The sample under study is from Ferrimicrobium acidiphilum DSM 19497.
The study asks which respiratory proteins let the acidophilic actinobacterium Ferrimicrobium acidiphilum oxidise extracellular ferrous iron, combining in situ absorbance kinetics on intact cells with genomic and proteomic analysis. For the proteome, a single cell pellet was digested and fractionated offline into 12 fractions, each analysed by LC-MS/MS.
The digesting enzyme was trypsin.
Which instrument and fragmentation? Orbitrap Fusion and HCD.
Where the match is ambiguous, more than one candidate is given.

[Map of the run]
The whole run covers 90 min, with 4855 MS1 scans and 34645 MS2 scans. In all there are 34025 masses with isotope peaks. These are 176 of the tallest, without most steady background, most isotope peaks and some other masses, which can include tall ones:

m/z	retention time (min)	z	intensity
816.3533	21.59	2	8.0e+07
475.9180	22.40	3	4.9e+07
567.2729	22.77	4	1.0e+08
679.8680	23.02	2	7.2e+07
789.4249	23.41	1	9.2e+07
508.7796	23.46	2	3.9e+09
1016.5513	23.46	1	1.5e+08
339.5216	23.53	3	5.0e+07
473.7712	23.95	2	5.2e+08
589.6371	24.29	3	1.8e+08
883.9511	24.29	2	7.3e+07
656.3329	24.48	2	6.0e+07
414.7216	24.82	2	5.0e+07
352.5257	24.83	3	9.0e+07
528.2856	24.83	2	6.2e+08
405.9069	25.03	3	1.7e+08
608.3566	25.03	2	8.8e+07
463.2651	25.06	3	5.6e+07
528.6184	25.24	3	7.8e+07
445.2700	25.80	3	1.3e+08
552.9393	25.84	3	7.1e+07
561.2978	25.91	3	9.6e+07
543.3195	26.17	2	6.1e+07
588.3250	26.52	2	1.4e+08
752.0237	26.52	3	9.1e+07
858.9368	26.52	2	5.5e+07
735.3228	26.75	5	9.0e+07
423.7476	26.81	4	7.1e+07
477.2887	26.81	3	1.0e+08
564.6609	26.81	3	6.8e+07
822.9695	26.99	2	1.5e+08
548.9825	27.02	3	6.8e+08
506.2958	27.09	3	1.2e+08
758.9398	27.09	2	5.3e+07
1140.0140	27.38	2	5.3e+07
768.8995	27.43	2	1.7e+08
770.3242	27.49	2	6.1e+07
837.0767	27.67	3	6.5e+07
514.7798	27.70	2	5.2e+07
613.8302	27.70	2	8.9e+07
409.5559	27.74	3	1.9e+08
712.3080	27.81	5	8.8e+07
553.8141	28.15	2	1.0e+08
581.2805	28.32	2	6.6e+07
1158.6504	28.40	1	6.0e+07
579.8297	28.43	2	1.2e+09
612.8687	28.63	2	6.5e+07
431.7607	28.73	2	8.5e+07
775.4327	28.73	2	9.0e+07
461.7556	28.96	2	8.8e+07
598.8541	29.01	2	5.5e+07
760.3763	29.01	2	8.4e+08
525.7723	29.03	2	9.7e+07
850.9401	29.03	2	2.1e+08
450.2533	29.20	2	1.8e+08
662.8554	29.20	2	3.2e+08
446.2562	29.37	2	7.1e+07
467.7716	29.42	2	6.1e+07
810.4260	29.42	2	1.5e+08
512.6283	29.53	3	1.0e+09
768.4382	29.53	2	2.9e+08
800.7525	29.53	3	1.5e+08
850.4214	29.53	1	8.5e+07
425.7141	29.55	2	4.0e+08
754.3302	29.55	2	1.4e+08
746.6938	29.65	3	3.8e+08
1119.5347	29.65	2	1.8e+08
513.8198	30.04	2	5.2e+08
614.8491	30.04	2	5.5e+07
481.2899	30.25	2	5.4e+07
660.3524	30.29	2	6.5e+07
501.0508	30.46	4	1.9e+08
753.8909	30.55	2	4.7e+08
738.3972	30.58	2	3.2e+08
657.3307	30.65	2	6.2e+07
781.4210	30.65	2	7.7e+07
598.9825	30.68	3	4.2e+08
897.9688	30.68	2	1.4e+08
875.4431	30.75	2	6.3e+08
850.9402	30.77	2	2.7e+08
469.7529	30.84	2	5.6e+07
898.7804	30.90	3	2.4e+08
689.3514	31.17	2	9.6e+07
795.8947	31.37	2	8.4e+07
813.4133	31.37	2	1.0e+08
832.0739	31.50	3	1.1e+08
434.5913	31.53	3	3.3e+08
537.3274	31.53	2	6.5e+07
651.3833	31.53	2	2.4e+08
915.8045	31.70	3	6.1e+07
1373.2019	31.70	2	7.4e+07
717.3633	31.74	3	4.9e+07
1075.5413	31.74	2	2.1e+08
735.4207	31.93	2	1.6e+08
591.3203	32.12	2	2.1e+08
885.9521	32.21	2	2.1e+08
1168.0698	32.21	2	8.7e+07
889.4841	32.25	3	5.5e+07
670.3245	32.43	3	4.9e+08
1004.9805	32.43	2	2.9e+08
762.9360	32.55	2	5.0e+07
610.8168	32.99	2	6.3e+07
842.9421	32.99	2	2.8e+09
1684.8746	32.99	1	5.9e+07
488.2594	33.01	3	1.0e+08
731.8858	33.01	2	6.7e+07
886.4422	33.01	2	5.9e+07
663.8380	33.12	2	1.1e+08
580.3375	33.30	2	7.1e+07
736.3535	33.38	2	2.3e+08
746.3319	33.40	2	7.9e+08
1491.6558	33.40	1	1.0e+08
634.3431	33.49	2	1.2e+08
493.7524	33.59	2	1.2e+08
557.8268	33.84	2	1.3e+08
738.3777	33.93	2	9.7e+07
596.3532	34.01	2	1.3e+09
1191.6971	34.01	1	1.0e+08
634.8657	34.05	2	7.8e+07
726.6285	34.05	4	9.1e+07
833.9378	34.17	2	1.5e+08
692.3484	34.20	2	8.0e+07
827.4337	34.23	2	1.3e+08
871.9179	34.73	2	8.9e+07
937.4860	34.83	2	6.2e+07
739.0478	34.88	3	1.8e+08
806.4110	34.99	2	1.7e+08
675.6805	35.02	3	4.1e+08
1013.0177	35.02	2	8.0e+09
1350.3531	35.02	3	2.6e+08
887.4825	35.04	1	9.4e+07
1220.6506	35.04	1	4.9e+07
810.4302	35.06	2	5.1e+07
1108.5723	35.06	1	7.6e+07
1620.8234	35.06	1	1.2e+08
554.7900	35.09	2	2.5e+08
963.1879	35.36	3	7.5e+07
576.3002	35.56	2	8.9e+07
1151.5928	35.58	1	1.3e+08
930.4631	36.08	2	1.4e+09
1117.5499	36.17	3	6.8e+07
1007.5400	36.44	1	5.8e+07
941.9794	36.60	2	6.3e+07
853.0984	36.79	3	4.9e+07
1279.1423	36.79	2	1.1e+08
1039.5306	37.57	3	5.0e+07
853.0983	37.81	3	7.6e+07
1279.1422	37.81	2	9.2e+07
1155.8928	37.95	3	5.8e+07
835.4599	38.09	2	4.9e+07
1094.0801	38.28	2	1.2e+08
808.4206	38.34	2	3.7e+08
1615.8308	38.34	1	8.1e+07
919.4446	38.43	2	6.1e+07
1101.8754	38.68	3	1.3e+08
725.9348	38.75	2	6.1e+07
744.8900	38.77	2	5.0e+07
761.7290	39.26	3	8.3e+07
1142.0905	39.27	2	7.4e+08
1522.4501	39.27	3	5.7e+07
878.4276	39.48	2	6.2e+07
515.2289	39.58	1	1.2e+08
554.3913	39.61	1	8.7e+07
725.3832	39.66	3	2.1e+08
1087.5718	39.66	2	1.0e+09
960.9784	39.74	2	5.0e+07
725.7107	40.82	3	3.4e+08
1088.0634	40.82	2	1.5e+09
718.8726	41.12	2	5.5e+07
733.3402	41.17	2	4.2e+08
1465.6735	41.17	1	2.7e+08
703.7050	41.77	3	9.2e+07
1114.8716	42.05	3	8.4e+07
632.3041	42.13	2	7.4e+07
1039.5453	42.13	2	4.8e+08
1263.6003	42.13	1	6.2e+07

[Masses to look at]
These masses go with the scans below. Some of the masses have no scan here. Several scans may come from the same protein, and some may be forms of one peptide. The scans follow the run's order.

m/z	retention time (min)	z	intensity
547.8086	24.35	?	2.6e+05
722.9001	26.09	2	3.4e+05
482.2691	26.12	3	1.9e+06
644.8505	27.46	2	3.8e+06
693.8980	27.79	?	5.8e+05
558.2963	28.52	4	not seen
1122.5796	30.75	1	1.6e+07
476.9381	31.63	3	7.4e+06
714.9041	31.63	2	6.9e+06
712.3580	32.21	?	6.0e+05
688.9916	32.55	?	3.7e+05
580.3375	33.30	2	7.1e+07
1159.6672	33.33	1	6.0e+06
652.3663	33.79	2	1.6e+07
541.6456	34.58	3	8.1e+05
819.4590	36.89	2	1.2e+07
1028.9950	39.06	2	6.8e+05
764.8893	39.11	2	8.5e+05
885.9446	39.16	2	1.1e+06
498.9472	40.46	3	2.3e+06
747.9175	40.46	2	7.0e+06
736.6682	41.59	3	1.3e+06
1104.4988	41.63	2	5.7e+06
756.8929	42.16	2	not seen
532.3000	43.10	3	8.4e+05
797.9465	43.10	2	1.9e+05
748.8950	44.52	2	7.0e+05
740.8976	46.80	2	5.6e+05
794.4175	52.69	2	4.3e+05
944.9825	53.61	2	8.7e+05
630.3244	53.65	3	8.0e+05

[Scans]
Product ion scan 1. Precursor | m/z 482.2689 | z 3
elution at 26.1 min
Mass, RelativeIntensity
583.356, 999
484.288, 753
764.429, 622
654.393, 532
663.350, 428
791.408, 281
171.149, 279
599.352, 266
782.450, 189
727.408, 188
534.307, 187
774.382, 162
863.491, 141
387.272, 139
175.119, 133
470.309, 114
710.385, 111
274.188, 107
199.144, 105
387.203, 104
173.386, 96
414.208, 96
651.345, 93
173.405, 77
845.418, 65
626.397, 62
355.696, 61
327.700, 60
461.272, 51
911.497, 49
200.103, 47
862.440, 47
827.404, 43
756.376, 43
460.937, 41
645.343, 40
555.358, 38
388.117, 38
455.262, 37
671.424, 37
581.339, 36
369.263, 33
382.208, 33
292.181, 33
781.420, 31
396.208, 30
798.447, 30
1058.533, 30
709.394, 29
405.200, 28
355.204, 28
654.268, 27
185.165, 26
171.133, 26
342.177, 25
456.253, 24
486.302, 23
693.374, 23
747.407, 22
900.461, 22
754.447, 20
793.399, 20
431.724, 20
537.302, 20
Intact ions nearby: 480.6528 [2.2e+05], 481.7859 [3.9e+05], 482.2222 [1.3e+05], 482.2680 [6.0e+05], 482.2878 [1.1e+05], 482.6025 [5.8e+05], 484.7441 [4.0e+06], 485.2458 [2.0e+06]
Peak assignments:
* 175.119 = y1
* 274.188 = y2
* 387.272 = y3
* 534.307 = y4
* 663.350 = y5
* 791.408 = y6
* 396.208 = y6^2
* 862.440 = y7
* 431.724 = y7^2
* 369.263 = b3
* 484.288 = b4
* 583.356 = b5
* 292.181 = b5^2
* 654.393 = b6
* 327.700 = b6^2
* 782.450 = b7
* 911.497 = b8
* 456.253 = b8^2
* 1058.533 = b9
* 470.309 = y4-CH4SO
* 599.352 = y5-CH4SO
* 645.343 = y5-H2O
* 727.408 = y6-CH4SO
* 774.382 = y6-NH3
* 387.203 = y6-H2O^2
* 798.447 = y7-CH4SO
* 845.418 = y7-NH3
* 555.358 = a5
* 626.397 = a6
* 460.937 = prec-CH4SO^3
* 200.103 = int AQ
* 461.272 = prec-CH4SO^3 iso1
Proposed peptides:
1. RLVDVAQEM(+15.99)IVR - 0.99
From: DNA-directed RNA polymerase subunit beta' (rpoC, A0A0D8FX28)

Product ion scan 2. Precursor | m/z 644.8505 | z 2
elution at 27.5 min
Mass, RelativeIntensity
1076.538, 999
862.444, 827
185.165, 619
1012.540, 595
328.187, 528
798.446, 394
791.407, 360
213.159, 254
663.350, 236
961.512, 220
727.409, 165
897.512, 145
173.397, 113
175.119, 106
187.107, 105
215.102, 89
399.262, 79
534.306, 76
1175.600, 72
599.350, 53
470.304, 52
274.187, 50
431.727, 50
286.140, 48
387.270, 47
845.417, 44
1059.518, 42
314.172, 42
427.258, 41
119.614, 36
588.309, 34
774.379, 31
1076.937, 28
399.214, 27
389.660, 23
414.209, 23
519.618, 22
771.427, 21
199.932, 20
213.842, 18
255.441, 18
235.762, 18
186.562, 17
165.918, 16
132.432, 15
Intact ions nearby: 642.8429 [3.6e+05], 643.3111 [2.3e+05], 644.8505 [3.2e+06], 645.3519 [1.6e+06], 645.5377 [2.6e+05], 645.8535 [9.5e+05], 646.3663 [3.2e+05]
Compared with scan 1, this peptide measures about 156.10 Da lighter. Recurring here: scan 1's y1, y2, y3, y4, y5, y6, y7 and y7^2. Shifted by that mass: that scan's b3 to 213.159 (b2 here), b4 to 328.187 (b3 here), b5 to 427.258 (b4 here).
Peak assignments:
* 175.119 = y1
* 274.187 = y2
* 387.270 = y3
* 534.306 = y4
* 663.350 = y5
* 791.407 = y6
* 862.444 = y7
* 431.727 = y7^2
* 961.512 = y8
* 1076.538 = y9
* 1175.600 = y10
* 588.309 = y10^2
* 213.159 = b2
* 328.187 = b3
* 427.258 = b4
* 599.350 = y5-CH4SO
* 727.409 = y6-CH4SO
* 774.379 = y6-NH3
* 798.446 = y7-CH4SO
* 845.417 = y7-NH3
* 897.512 = y8-CH4SO
* 1012.540 = y9-CH4SO
* 1059.518 = y9-NH3
* 185.165 = a2
* 399.262 = a4
* 187.107 = int VD-CO
* 215.102 = int VD
* 286.140 = int DVA
* 314.172 = int VDV
Proposed peptides:
1. LVDVAQEM(+15.99)IVR - 0.99
From: DNA-directed RNA polymerase subunit beta' (rpoC, A0A0D8FX28)

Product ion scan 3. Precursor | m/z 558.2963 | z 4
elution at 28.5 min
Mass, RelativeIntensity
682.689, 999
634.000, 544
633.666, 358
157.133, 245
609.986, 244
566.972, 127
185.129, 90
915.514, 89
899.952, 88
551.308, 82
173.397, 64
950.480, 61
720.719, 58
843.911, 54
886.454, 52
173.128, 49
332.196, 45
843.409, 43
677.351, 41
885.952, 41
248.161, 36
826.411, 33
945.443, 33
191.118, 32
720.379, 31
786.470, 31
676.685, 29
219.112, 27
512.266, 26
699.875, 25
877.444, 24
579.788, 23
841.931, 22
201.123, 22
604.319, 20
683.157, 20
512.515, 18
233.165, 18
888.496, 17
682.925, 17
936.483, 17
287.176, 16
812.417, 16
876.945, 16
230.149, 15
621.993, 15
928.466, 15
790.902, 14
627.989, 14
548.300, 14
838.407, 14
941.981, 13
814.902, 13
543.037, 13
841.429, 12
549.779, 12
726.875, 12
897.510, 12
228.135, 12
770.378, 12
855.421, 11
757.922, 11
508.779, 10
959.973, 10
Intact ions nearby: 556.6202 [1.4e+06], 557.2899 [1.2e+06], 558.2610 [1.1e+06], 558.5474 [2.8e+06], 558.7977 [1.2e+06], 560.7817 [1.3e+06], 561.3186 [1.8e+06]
Peak assignments:
* 248.161 = y2
* 888.496 = y8
* 551.308 = y10^2
* 699.875 = y13^2
* 566.972 = y16^3
* 609.986 = y17^3
* 633.666 = y18^3
* 682.689 = y19^3
* 512.266 = y19^4
* 185.129 = b2
* 332.196 = b3
* 720.379 = b14^2
* 841.429 = b16^2
* 230.149 = y2-H2O
* 201.123 = y4-NH3^2
* 157.133 = a2
* 191.118 = int FA-CO
* 219.112 = int FA
* 512.515 = y19^4 iso1
* 634.000 = y18^3 iso1
* 841.931 = b16^2 iso1
Proposed peptides:
1. ALFAQ(+0.98)GSRPAEGRPELMGITK - 0.90
From: DNA-directed RNA polymerase subunit beta' (rpoC, A0A0D8FX28)

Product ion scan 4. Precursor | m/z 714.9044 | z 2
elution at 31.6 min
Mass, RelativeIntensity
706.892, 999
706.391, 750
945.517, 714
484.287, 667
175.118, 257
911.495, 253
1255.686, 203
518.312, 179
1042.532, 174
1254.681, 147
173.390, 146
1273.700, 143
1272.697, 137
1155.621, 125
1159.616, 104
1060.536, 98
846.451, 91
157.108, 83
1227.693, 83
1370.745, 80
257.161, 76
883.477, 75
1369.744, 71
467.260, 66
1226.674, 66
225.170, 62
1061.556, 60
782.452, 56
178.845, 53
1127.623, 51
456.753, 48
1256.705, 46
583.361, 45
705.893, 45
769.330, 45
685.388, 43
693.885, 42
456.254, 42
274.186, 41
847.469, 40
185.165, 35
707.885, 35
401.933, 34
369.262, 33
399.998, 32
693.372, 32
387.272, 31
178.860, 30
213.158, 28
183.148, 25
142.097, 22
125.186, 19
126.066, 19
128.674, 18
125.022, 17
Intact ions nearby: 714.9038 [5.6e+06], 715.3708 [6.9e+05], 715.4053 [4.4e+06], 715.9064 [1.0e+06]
Against scan 1, this peptide measures about 15.99 Da lighter. The peaks in common include that scan's b4, b5, b7, b8, b8^2, y1, y2 and y3. Shifted by that mass: scan 1's b9 to 1042.532, y4 to 518.312, y7 to 846.451.
Peak assignments:
* 175.118 = y1
* 274.186 = y2
* 387.272 = y3
* 518.312 = y4
* 846.451 = y7
* 945.517 = y8
* 1060.536 = y9
* 1159.616 = y10
* 1272.697 = y11
* 369.262 = b3
* 484.287 = b4
* 583.361 = b5
* 782.452 = b7
* 911.495 = b8
* 456.254 = b8^2
* 1042.532 = b9
* 1155.621 = b10
* 1254.681 = b11
* 157.108 = y1-H2O
* 257.161 = y2-NH3
* 467.260 = b4-NH3
* 1127.623 = a10
* 705.893 = prec-H2O^2
* 706.391 = prec-NH3^2
* 185.165 = int LV-CO
* 213.158 = int LV
* 456.753 = b8^2 iso1
* 706.892 = prec-NH3^2 iso1
* 1255.686 = b11 iso1
* 1273.700 = y11 iso1
Proposed peptides:
1. RLVDVAQEMIVR - 0.99
From: DNA-directed RNA polymerase subunit beta' (rpoC, A0A0D8FX28)

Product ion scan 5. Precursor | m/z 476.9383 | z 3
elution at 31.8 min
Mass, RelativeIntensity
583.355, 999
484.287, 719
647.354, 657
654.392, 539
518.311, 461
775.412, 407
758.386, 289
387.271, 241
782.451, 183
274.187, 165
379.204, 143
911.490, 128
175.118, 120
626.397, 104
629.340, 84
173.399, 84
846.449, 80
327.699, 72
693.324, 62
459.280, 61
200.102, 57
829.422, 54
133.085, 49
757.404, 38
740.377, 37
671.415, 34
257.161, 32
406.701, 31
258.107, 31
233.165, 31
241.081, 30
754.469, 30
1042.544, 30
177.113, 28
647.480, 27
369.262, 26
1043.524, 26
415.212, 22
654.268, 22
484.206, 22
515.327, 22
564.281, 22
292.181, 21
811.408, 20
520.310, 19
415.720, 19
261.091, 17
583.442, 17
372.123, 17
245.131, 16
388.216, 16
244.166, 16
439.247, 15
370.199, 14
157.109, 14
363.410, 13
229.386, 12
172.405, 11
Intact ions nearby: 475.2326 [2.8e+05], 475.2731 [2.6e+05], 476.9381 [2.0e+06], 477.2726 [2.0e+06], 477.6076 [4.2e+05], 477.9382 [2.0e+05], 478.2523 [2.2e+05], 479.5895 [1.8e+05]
The same neutral mass as scan 4, at another charge and at about the same time. Recurring here: that scan's b5, b7, b8, y1, y2, y3, y4 and y7.
Peak assignments:
* 175.118 = y1
* 274.187 = y2
* 387.271 = y3
* 518.311 = y4
* 647.354 = y5
* 775.412 = y6
* 846.449 = y7
* 369.262 = b3
* 484.287 = b4
* 583.355 = b5
* 292.181 = b5^2
* 654.392 = b6
* 327.699 = b6^2
* 782.451 = b7
* 911.490 = b8
* 157.109 = y1-H2O
* 257.161 = y2-NH3
* 629.340 = y5-H2O
* 757.404 = y6-H2O
* 758.386 = y6-NH3
* 379.204 = y6-H2O^2
* 829.422 = y7-NH3
* 415.212 = y7-NH3^2
* 1043.524 = y9-NH3
* 626.397 = a6
* 200.102 = int AQ
* 245.131 = int MI
* 258.107 = int QE
* 261.091 = int EM
Proposed peptides:
1. RLVDVAQEMIVR - 0.99
From: DNA-directed RNA polymerase subunit beta' (rpoC, A0A0D8FX28)

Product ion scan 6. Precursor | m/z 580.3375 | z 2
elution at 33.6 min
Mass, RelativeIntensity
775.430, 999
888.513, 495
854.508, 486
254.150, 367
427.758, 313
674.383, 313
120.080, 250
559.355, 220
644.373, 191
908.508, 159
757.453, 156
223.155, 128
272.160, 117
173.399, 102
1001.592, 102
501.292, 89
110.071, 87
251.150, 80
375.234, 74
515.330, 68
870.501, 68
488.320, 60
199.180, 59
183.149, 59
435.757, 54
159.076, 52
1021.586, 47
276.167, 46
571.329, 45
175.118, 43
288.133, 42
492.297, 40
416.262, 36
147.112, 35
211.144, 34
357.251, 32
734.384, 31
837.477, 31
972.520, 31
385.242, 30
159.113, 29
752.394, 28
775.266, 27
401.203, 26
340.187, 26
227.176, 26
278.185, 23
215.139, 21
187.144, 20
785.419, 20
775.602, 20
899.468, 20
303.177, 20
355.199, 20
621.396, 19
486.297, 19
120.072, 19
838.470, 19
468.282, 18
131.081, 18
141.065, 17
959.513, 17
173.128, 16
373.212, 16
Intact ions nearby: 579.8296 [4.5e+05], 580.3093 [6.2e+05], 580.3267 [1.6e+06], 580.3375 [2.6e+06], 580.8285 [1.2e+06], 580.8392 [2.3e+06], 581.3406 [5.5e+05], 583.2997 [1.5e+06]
Peak assignments:
* 175.118 = y1
* 276.167 = y2
* 375.234 = y3
* 488.320 = y4
* 559.355 = y5
* 674.383 = y6
* 775.430 = y7
* 888.513 = y8
* 1001.592 = y9
* 159.076 = b2
* 272.160 = b3
* 385.242 = b4
* 486.297 = b5
* 870.501 = y8-H2O
* 435.757 = y8-H2O^2
* 492.297 = y9-H2O^2
* 141.065 = b2-H2O
* 254.150 = b3-H2O
* 468.282 = b5-H2O
* 131.081 = a2
* 357.251 = a4
* 571.329 = prec-H2O^2
* 187.144 = int TL-CO
* 199.180 = int LL-CO
* 215.139 = int TL
* 227.176 = int LL
* 401.203 = int LTDA
Proposed peptides:
1. GTLLTDALVTR - 0.99
From: DNA-directed RNA polymerase subunit beta' (rpoC, A0A0D8FX28)
Likely interfering peptide: HIATDLTFIK, charge 2, m/z 579.83; its peaks: y1 147.112, b2 251.150, y5 621.396, b7 752.394, y8 908.508, y9 1021.586

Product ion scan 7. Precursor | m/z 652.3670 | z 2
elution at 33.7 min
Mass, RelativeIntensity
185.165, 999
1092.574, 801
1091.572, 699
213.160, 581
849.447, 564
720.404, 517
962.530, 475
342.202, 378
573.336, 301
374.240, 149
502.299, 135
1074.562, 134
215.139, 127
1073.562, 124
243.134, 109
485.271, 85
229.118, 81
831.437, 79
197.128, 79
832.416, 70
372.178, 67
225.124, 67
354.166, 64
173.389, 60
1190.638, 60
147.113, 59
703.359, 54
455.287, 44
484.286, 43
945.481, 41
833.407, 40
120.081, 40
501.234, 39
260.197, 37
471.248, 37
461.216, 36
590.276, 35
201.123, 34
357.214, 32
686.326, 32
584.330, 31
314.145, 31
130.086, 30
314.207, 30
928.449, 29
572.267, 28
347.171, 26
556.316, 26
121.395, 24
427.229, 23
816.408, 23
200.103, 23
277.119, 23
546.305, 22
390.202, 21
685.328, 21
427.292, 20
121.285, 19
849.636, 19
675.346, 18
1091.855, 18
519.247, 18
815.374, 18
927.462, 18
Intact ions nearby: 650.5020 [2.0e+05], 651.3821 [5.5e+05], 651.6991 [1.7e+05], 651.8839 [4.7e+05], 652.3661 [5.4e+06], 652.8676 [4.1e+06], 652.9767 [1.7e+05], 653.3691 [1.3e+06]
Peak assignments:
* 147.113 = y1
* 260.197 = y2
* 374.240 = y3
* 502.299 = y4
* 573.336 = y5
* 720.404 = y6
* 849.447 = y7
* 962.530 = y8
* 1091.572 = y9
* 1190.638 = y10
* 213.160 = b2
* 342.202 = b3
* 455.287 = b4
* 584.330 = b5
* 130.086 = y1-NH3
* 357.214 = y3-NH3
* 484.286 = y4-H2O
* 485.271 = y4-NH3
* 831.437 = y7-H2O
* 832.416 = y7-NH3
* 1073.562 = y9-H2O
* 185.165 = a2
* 314.207 = a3
* 427.292 = a4
* 200.103 = int AQ
* 201.123 = int VE-CO
* 215.139 = int EL-CO
* 225.124 = int EL-H2O
* 229.118 = int VE
* 243.134 = int EL
* 277.119 = int EF
* 314.145 = int AQN
* 347.171 = int FAQ
* 354.166 = int ELE-H2O
* 372.178 = int ELE
* 390.202 = int LEF
* 427.229 = int AQNI
* 461.216 = int FAQN
* 471.248 = int VELE
* 519.247 = int ELEF
* 120.081 = imm(F)
* 1074.562 = y9-H2O iso1
* 1092.574 = y9 iso1
Proposed peptides:
1. LVELEFAQNIK - 0.99
From: DNA-directed RNA polymerase subunit beta' (rpoC, A0A0D8FX28)

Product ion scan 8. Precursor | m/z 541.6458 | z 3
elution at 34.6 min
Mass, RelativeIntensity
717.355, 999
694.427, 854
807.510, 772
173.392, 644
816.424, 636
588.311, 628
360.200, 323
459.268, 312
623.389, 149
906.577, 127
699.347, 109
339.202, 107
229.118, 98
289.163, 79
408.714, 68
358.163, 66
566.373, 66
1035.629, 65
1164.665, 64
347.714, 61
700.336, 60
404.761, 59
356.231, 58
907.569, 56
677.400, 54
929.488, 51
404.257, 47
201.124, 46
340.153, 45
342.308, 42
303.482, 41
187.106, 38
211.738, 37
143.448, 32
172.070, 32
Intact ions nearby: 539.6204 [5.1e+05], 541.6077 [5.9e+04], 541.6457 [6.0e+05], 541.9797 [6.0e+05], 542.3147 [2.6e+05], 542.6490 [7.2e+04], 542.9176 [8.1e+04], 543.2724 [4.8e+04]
Peak assignments:
* 289.163 = y2
* 360.200 = y3
* 459.268 = y4
* 588.311 = y5
* 717.355 = y6
* 816.424 = y7
* 408.714 = y7^2
* 356.231 = b3
* 566.373 = b5
* 623.389 = b6
* 694.427 = b7
* 347.714 = b7^2
* 807.510 = b8
* 404.257 = b8^2
* 906.577 = b9
* 1035.629 = b10
* 1164.665 = b11
* 699.347 = y6-H2O
* 339.202 = b3-NH3
* 677.400 = b7-NH3
* 201.124 = int VE-CO
* 229.118 = int VE
* 340.153 = int VEE-H2O
* 358.163 = int VEE
Proposed peptides:
1. KNLPIGAIVEEVANR - 0.99
From: DNA-directed RNA polymerase subunit beta' (rpoC, A0A0D8FX28)

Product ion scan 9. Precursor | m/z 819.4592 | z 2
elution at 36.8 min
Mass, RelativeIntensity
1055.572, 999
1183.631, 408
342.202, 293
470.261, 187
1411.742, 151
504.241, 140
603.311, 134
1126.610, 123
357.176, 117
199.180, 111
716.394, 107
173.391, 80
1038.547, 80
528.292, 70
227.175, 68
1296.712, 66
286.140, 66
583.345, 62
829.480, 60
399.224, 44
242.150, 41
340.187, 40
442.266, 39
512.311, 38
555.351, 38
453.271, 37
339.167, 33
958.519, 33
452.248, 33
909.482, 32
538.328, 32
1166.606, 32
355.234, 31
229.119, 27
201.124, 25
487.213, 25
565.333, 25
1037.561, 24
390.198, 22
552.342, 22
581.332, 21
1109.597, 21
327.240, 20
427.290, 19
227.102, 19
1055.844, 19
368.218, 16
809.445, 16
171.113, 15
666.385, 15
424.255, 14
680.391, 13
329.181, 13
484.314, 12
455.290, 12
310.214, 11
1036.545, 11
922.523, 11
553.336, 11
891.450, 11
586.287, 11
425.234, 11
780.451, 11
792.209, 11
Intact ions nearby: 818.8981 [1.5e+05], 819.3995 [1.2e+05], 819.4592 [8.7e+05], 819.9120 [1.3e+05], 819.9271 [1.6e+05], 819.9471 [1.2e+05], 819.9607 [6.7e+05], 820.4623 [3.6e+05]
Peak assignments:
* 390.198 = y3
* 504.241 = y4
* 603.311 = y5
* 716.394 = y6
* 829.480 = y7
* 958.519 = y8
* 1055.572 = y9
* 528.292 = y9^2
* 1126.610 = y10
* 1183.631 = y11
* 1296.712 = y12
* 1411.742 = y13
* 227.175 = b2
* 342.202 = b3
* 455.290 = b4
* 512.311 = b5
* 583.345 = b6
* 680.391 = b7
* 809.445 = b8
* 922.523 = b9
* 487.213 = y4-NH3
* 586.287 = y5-NH3
* 1037.561 = y9-H2O
* 1038.547 = y9-NH3
* 1166.606 = y11-NH3
* 565.333 = b6-H2O
* 199.180 = a2
* 427.290 = a4
* 484.314 = a5
* 555.351 = a6
* 171.113 = int LG
* 201.124 = int LD-CO
* 227.102 = int PE
* 229.119 = int LD
* 242.150 = int LGA
* 286.140 = int DLG
* 340.187 = int PEI
* 357.176 = int DLGA
* 399.224 = int LDLG
* 453.271 = int PEII
* 552.342 = int PEIIV
* 666.385 = int PEIIVN
Proposed peptides:
1. LLDLGAPEIIVNNEK - 0.99
From: DNA-directed RNA polymerase subunit beta' (rpoC, A0A0D8FX28)

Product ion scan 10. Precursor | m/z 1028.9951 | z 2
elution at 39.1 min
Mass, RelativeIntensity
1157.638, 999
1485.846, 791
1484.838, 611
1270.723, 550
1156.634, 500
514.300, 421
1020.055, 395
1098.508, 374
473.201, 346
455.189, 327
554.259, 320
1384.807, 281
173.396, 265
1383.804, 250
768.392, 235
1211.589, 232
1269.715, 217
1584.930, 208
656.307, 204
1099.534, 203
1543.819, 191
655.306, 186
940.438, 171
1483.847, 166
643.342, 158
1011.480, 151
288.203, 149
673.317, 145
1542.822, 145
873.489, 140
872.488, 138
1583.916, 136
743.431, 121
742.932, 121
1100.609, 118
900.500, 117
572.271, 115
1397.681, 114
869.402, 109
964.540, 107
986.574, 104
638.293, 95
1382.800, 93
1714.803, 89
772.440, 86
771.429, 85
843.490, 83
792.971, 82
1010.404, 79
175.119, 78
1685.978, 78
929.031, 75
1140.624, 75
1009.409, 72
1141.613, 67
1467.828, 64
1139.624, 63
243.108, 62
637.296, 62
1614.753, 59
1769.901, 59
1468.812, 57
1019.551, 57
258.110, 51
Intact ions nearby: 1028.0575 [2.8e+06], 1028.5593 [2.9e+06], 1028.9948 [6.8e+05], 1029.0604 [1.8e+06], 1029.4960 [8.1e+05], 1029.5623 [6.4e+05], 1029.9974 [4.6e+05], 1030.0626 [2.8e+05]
Peak assignments:
* 175.119 = y1
* 869.402 = y7
* 940.438 = y8
* 1011.480 = y9
* 1098.508 = y10
* 1211.589 = y11
* 1397.681 = y12
* 1714.803 = y15
* 1099.534 = b11-H2O
Proposed peptides:
1. ASLATESWLSAASFQ(+0.98)ETTR - 0.80
From: DNA-directed RNA polymerase subunit beta' (rpoC, A0A0D8FX28), if the peptide is right

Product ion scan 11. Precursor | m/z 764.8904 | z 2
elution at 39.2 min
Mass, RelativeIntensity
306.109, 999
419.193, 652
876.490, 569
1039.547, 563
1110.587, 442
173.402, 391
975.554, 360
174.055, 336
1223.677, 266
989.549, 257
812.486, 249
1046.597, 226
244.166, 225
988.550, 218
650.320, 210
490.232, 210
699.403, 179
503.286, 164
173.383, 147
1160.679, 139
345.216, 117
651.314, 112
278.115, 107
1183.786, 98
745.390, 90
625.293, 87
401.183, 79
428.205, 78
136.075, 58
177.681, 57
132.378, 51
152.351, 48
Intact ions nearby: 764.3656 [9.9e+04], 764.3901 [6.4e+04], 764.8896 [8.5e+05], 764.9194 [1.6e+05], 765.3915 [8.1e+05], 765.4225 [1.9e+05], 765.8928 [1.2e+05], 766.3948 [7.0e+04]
Peak assignments:
* 244.166 = y2
* 345.216 = y3
* 503.286 = y5
* 650.320 = y6
* 876.490 = y8
* 1039.547 = y9
* 1110.587 = y10
* 1223.677 = y11
* 306.109 = b2
* 419.193 = b3
* 490.232 = b4
* 699.403 = y7-CH4SO
* 745.390 = y7-H2O
* 812.486 = y8-CH4SO
* 975.554 = y9-CH4SO
* 1046.597 = y10-CH4SO
* 401.183 = b3-H2O
* 278.115 = a2
* 136.075 = imm(Y)
Proposed peptides:
1. SW(+31.99)LAYLLM(+15.99)GTTPK - 0.90
From: DNA-directed RNA polymerase subunit beta' (rpoC, A0A0D8FX28)

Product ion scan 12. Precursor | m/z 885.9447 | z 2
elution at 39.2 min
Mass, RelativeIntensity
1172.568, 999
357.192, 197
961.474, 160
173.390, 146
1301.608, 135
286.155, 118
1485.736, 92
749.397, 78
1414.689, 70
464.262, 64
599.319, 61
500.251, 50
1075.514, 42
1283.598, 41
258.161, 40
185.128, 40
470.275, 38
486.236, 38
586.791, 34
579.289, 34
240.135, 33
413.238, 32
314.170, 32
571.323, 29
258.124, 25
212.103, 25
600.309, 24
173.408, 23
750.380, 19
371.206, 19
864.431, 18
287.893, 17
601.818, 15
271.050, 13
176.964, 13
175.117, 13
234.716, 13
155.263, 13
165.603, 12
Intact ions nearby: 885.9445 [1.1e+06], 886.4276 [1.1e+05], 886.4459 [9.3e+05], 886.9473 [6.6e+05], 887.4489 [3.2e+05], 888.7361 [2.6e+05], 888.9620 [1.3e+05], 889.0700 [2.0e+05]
Peak assignments:
* 175.117 = y1
* 1172.568 = y10
* 586.791 = y10^2
* 1301.608 = y11
* 1414.689 = y12
* 357.192 = b3
* 470.275 = b4
* 599.319 = b5
* 286.155 = y2-NH3
* 1283.598 = y11-H2O
* 571.323 = a5
Proposed peptides:
1. GIWLEDLRPDQ(+0.98)SGQR - 0.20
2. GIWLEDLR(+0.98)PDQSGQR - 0.10
3. GIWLEDLRPDQSGQ(+0.98)R - 0.10
Same sequence; the site is what is uncertain.
From: DNA-directed RNA polymerase subunit beta' (rpoC, A0A0D8FX28), if the peptide is right

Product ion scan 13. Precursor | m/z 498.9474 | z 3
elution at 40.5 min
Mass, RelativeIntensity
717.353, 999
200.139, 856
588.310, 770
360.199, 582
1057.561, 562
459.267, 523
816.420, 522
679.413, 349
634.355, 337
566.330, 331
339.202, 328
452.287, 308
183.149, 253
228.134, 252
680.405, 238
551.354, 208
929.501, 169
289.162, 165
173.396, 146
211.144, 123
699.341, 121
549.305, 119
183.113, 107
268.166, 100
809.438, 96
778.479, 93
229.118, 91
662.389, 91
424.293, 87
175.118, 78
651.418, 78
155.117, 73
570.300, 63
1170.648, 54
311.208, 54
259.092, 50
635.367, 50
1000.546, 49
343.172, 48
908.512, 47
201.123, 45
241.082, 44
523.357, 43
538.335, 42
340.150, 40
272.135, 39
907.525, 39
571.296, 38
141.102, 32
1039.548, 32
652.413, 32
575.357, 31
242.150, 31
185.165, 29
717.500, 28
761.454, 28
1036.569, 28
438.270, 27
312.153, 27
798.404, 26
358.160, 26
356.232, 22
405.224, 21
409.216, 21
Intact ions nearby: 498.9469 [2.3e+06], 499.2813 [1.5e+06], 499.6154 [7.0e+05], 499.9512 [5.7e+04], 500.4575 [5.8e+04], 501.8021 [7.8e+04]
Relative to scan 8, the neutral mass is about 128.10 Da lighter. The peaks in common include that scan's y2, y3, y4, y5, y6 and y7. Shifted by that mass: that scan's b3 to 228.134 (b2 here), b5 to 438.270 (b4 here), b7 to 566.330 (b6 here), b8 to 679.413 (b7 here), b9 to 778.479 (b8 here).
Peak assignments:
* 175.118 = y1
* 289.162 = y2
* 360.199 = y3
* 459.267 = y4
* 588.310 = y5
* 717.353 = y6
* 816.420 = y7
* 929.501 = y8
* 1000.546 = y9
* 1057.561 = y10
* 1170.648 = y11
* 634.355 = y12^2
* 228.134 = b2
* 438.270 = b4
* 566.330 = b6
* 679.413 = b7
* 778.479 = b8
* 907.525 = b9
* 1036.569 = b10
* 272.135 = y2-NH3
* 343.172 = y3-NH3
* 570.300 = y5-H2O
* 699.341 = y6-H2O
* 798.404 = y7-H2O
* 1039.548 = y10-H2O
* 549.305 = b6-NH3
* 662.389 = b7-NH3
* 761.454 = b8-NH3
* 200.139 = a2
* 538.335 = a6
* 651.418 = a7
* 183.149 = int LP-CO
* 201.123 = int VE-CO
* 211.144 = int LP
* 229.118 = int VE
* 241.082 = int EE-H2O
* 242.150 = int IGA
* 259.092 = int EE
* 268.166 = int PIG
* 339.202 = int PIGA
* 340.150 = int VEE-H2O
* 358.160 = int VEE
* 452.287 = int PIGAI
* 551.354 = int PIGAIV
Proposed peptides:
1. NLPIGAIVEEVANR - 0.99
From: DNA-directed RNA polymerase subunit beta' (rpoC, A0A0D8FX28)

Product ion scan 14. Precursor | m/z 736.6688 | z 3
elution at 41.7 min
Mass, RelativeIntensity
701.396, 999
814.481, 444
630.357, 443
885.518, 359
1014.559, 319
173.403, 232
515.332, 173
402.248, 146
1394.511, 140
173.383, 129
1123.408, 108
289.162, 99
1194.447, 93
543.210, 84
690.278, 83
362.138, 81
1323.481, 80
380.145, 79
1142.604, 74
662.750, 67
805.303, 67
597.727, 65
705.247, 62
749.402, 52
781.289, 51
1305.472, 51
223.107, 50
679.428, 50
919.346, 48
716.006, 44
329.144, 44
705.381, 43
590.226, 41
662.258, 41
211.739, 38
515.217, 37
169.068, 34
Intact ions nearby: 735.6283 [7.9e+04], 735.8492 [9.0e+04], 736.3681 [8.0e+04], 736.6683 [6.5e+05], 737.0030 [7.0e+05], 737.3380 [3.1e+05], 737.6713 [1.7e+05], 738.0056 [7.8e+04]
Peak assignments:
* 289.162 = y2
* 402.248 = y3
* 515.332 = y4
* 630.357 = y5
* 701.396 = y6
* 814.481 = y7
* 885.518 = y8
* 1014.559 = y9
* 1142.604 = y11
* 380.145 = b3
* 543.210 = b4
* 690.278 = b5
* 805.303 = b6
* 919.346 = b8
* 1123.408 = b10
* 1194.447 = b11
* 1323.481 = b12
* 1394.511 = b13
* 362.138 = b3-H2O
* 1305.472 = b12-H2O
* 223.107 = a2
* 515.217 = a4
* 329.144 = int GAEA
Proposed peptides:
1. YSEYFDGGM(+15.99)GAEAIADLINR - 0.99
From: DNA-directed RNA polymerase subunit beta' (rpoC, A0A0D8FX28)

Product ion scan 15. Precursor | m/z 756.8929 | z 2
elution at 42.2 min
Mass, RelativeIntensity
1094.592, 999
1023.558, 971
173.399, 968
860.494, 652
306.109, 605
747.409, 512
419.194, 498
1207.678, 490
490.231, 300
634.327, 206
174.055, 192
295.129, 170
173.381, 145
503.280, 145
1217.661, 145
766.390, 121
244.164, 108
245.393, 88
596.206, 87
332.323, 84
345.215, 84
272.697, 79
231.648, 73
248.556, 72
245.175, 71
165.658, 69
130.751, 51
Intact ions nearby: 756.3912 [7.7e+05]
Compared with scan 11, the neutral mass is about 15.99 Da lighter. Recurring here: scan 11's b2, b3, b4, y2, y3 and y5. Moved by the same mass: that scan's y6 to 634.327, y8 to 860.494, y9 to 1023.558, y10 to 1094.592, y11 to 1207.678.
Peak assignments:
* 244.164 = y2
* 345.215 = y3
* 503.280 = y5
* 634.327 = y6
* 747.409 = y7
* 860.494 = y8
* 1023.558 = y9
* 1094.592 = y10
* 1207.678 = y11
* 306.109 = b2
* 419.194 = b3
* 490.231 = b4
Proposed peptides:
1. SW(+31.99)LAYLLMGTTPK - 0.90
From: DNA-directed RNA polymerase subunit beta' (rpoC, A0A0D8FX28)

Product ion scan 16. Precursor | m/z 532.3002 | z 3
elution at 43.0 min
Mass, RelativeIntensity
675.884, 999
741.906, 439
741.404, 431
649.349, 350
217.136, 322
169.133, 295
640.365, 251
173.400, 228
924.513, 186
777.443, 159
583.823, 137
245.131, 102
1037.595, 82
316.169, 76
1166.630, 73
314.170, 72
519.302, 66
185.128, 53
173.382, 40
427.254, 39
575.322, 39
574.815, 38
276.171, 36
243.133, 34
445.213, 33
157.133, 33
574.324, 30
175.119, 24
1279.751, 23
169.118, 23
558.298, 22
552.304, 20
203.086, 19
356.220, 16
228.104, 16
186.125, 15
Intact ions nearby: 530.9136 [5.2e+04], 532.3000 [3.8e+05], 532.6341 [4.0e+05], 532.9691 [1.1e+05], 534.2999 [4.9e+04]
Peak assignments:
* 175.119 = y1
* 649.349 = y5
* 777.443 = y6
* 924.513 = y7
* 1037.595 = y8
* 519.302 = y8^2
* 1166.630 = y9
* 583.823 = y9^2
* 640.365 = y10^2
* 675.884 = y11^2
* 741.404 = y12^2
* 245.131 = b2
* 316.169 = b3
* 558.298 = b5
* 574.815 = y9-H2O^2
* 217.136 = a2
* 157.133 = int AL-CO
* 185.128 = int AL
* 203.086 = int MA
* 243.133 = int LE
* 276.171 = int FK
* 314.170 = int ALE
* 356.220 = int LEL
* 427.254 = int ALEL
* 445.213 = int MALE
* 575.322 = y9-H2O^2 iso1
* 741.906 = y12^2 iso1
Proposed peptides:
1. LMALELFKPFVMR - 0.99
From: DNA-directed RNA polymerase subunit beta' (rpoC, A0A0D8FX28)

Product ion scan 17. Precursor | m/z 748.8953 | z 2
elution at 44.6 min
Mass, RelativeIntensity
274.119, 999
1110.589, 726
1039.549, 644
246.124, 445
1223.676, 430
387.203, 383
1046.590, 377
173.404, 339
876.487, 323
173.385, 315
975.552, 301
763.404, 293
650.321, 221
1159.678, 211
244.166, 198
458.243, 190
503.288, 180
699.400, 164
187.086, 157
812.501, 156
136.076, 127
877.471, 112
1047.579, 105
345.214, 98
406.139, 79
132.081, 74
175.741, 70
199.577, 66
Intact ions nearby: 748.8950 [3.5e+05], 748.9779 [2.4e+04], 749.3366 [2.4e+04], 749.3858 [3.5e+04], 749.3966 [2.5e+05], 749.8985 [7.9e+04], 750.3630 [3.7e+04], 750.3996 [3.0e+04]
Relative to scan 11, this peptide measures about 31.99 Da lighter. Shared peaks include scan 11's y2, y3, y5, y6, y8, y9, y10 and y11. Moved by the same mass: scan 11's b2 to 274.119, b3 to 387.203, b4 to 458.243.
Peak assignments:
* 244.166 = y2
* 345.214 = y3
* 503.288 = y5
* 650.321 = y6
* 763.404 = y7
* 876.487 = y8
* 1039.549 = y9
* 1110.589 = y10
* 1223.676 = y11
* 274.119 = b2
* 387.203 = b3
* 458.243 = b4
* 975.552 = y9-CH4SO
* 1046.590 = y10-CH4SO
* 1159.678 = y11-CH4SO
* 246.124 = a2
* 136.076 = imm(Y)
Proposed peptides:
1. SWLAYLLM(+15.99)GTTPK - 0.99
From: DNA-directed RNA polymerase subunit beta' (rpoC, A0A0D8FX28)

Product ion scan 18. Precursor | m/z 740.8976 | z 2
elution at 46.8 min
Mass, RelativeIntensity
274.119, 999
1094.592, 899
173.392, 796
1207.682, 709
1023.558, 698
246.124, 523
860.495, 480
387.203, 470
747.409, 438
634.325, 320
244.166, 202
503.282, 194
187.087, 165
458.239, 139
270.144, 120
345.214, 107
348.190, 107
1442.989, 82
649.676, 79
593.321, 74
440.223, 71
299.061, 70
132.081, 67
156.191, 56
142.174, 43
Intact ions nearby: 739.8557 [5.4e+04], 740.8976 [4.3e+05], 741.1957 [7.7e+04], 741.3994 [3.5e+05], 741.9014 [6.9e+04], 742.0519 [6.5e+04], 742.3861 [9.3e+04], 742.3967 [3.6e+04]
Compared with scan 17, the neutral mass is about 16.00 Da lighter. Recurring here: scan 17's b2, b3, b4, y2, y3 and y5. Moved by the same mass: that scan's y6 to 634.325, y7 to 747.409, y8 to 860.495, y9 to 1023.558, y10 to 1094.592.
Peak assignments:
* 244.166 = y2
* 345.214 = y3
* 503.282 = y5
* 634.325 = y6
* 747.409 = y7
* 860.495 = y8
* 1023.558 = y9
* 1094.592 = y10
* 1207.682 = y11
* 274.119 = b2
* 387.203 = b3
* 458.239 = b4
* 246.124 = a2
* 348.190 = int LAY
Proposed peptides:
1. SWLAYLLMGTTPK - 0.99
From: DNA-directed RNA polymerase subunit beta' (rpoC, A0A0D8FX28)

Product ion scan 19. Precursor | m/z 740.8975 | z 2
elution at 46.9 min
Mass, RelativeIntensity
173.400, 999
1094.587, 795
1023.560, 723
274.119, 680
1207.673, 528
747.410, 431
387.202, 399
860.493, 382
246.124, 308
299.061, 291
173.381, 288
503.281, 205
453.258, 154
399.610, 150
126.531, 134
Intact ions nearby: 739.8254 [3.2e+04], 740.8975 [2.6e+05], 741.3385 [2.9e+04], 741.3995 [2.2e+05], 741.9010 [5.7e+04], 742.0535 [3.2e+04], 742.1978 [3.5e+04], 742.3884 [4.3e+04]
Same precursor as scan 18 and at about the same time. Recurring here: that scan's b2, b3, y5, y7, y8, y9, y10 and y11.
Peak assignments:
* 503.281 = y5
* 747.410 = y7
* 860.493 = y8
* 1023.560 = y9
* 1094.587 = y10
* 1207.673 = y11
* 274.119 = b2
* 387.202 = b3
* 246.124 = a2
Proposed peptides:
1. SWLAYLLMGTTPK - 0.99
From: DNA-directed RNA polymerase subunit beta' (rpoC, A0A0D8FX28)

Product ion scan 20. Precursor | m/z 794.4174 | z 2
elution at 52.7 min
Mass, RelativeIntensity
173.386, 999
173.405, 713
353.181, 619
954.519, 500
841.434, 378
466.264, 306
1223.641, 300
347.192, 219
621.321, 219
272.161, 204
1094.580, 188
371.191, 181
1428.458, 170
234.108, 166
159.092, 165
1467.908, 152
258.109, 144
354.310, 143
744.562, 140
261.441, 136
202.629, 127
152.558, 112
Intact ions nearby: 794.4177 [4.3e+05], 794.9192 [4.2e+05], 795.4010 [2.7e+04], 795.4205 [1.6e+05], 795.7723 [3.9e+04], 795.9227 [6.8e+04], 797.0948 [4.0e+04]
Peak assignments:
* 234.108 = y3
* 347.192 = y4
* 258.109 = b2
* 371.191 = b3
* 841.434 = b7
* 954.519 = b8
* 353.181 = b3-H2O
* 466.264 = b4-H2O
* 1223.641 = b10-H2O
* 272.161 = int TIG
* 159.092 = imm(W)
Proposed peptides:
1. EQLLLDEIWTIGAS - 0.90
From: Protease HtpX (htpX, A0A0D8FXM4)

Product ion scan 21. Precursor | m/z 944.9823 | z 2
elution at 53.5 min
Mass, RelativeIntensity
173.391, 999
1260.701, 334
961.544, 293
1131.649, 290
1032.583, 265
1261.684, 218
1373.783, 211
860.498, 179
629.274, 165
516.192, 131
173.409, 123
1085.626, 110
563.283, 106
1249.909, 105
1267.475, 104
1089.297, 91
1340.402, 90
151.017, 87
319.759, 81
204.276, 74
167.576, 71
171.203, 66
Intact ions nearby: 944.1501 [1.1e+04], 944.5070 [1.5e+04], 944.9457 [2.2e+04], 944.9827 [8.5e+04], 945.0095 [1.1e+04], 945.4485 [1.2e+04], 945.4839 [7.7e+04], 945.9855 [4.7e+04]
Peak assignments:
* 563.283 = y5
* 860.498 = y8
* 961.544 = y9
* 1032.583 = y10
* 1131.649 = y11
* 1260.701 = y12
* 1373.783 = y13
* 516.192 = b5
* 629.274 = b6
Proposed peptides:
1. DEAEALEVATAILGMDIK - 0.90
From: Succinate--CoA ligase [ADP-forming] subunit beta (sucC, A0A0D8FTE7)

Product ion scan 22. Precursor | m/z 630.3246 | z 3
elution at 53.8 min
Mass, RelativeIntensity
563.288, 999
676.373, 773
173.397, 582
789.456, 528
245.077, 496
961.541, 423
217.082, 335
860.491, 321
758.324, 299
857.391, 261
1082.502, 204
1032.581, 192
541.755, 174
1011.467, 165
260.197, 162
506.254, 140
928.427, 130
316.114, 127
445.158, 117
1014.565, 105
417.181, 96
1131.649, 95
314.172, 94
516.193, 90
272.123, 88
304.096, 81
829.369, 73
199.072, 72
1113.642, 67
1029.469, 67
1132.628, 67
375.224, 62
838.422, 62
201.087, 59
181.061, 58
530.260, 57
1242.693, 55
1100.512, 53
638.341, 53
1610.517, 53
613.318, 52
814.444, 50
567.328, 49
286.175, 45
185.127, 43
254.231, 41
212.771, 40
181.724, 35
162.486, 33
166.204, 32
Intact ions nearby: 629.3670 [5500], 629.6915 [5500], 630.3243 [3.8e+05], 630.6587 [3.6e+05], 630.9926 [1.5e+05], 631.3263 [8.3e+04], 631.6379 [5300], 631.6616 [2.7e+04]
The same neutral mass as scan 21, in a different charge state and at about the same time. Recurring here: that scan's b5, y5, y8, y9, y10 and y11.
Peak assignments:
* 260.197 = y2
* 375.224 = y3
* 563.288 = y5
* 676.373 = y6
* 789.456 = y7
* 860.491 = y8
* 961.541 = y9
* 1032.581 = y10
* 1131.649 = y11
* 245.077 = b2
* 316.114 = b3
* 445.158 = b4
* 516.193 = b5
* 758.324 = b7
* 857.391 = b8
* 928.427 = b9
* 1029.469 = b10
* 1100.512 = b11
* 1014.565 = y10-H2O
* 1113.642 = y11-H2O
* 814.444 = y16-NH3^2
* 1011.467 = b10-H2O
* 1082.502 = b11-H2O
* 217.082 = a2
* 185.127 = int AL
* 201.087 = int EA
* 272.123 = int AEA
* 286.175 = int TAI
* 304.096 = int GMD
* 314.172 = int EAL
* 417.181 = int LGMD
Proposed peptides:
1. DEAEALEVATAILGMDIK - 0.99
From: Succinate--CoA ligase [ADP-forming] subunit beta (sucC, A0A0D8FTE7)

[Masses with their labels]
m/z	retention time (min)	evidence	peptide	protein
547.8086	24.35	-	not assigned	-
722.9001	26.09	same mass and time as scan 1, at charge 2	RLVDVAQEM(+15.99)IVR	rpoC
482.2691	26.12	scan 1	RLVDVAQEM(+15.99)IVR	rpoC
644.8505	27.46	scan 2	LVDVAQEM(+15.99)IVR	rpoC
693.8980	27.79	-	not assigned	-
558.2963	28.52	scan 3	ALFAQ(+0.98)GSRPAEGRPELMGITK	rpoC
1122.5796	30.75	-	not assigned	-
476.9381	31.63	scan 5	RLVDVAQEMIVR	rpoC
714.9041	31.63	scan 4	RLVDVAQEMIVR	rpoC
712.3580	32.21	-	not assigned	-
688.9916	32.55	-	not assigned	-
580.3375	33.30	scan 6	GTLLTDALVTR	rpoC
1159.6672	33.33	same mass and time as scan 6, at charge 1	GTLLTDALVTR	rpoC
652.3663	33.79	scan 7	LVELEFAQNIK	rpoC
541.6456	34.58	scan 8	KNLPIGAIVEEVANR	rpoC
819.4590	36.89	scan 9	LLDLGAPEIIVNNEK	rpoC
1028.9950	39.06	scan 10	ASLATESWLSAASFQ(+0.98)ETTR (uncertain)	rpoC, if the peptide is right
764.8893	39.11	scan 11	SW(+31.99)LAYLLM(+15.99)GTTPK	rpoC
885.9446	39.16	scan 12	GIWLEDLRPDQ(+0.98)SGQR (only a guess)	rpoC, if the peptide is right
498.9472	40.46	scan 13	NLPIGAIVEEVANR	rpoC
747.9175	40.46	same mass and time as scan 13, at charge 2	NLPIGAIVEEVANR	rpoC
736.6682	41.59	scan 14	YSEYFDGGM(+15.99)GAEAIADLINR	rpoC
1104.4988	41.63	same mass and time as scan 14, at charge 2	YSEYFDGGM(+15.99)GAEAIADLINR	rpoC
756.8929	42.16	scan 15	SW(+31.99)LAYLLMGTTPK	rpoC
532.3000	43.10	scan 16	LMALELFKPFVMR	rpoC
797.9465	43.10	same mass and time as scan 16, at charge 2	LMALELFKPFVMR	rpoC
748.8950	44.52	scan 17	SWLAYLLM(+15.99)GTTPK	rpoC
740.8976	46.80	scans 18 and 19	SWLAYLLMGTTPK	rpoC
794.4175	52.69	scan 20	EQLLLDEIWTIGAS	htpX
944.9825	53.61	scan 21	DEAEALEVATAILGMDIK	sucC
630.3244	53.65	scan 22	DEAEALEVATAILGMDIK	sucC

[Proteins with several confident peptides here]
- Scans 1, 2, 3, 4, 5, 6, 7, 8, 9, 11, 13, 14, 15, 16, 17, 18 and 19: 11 peptides of DNA-directed RNA polymerase subunit beta' (rpoC, A0A0D8FX28). These scans cover residues 112-124, 255-274, 376-390, 465-477, 479-489, 683-697, 872-883, 933-943 and 1173-1193 of its 1281 residues. Scans 10 and 12 may belong here too.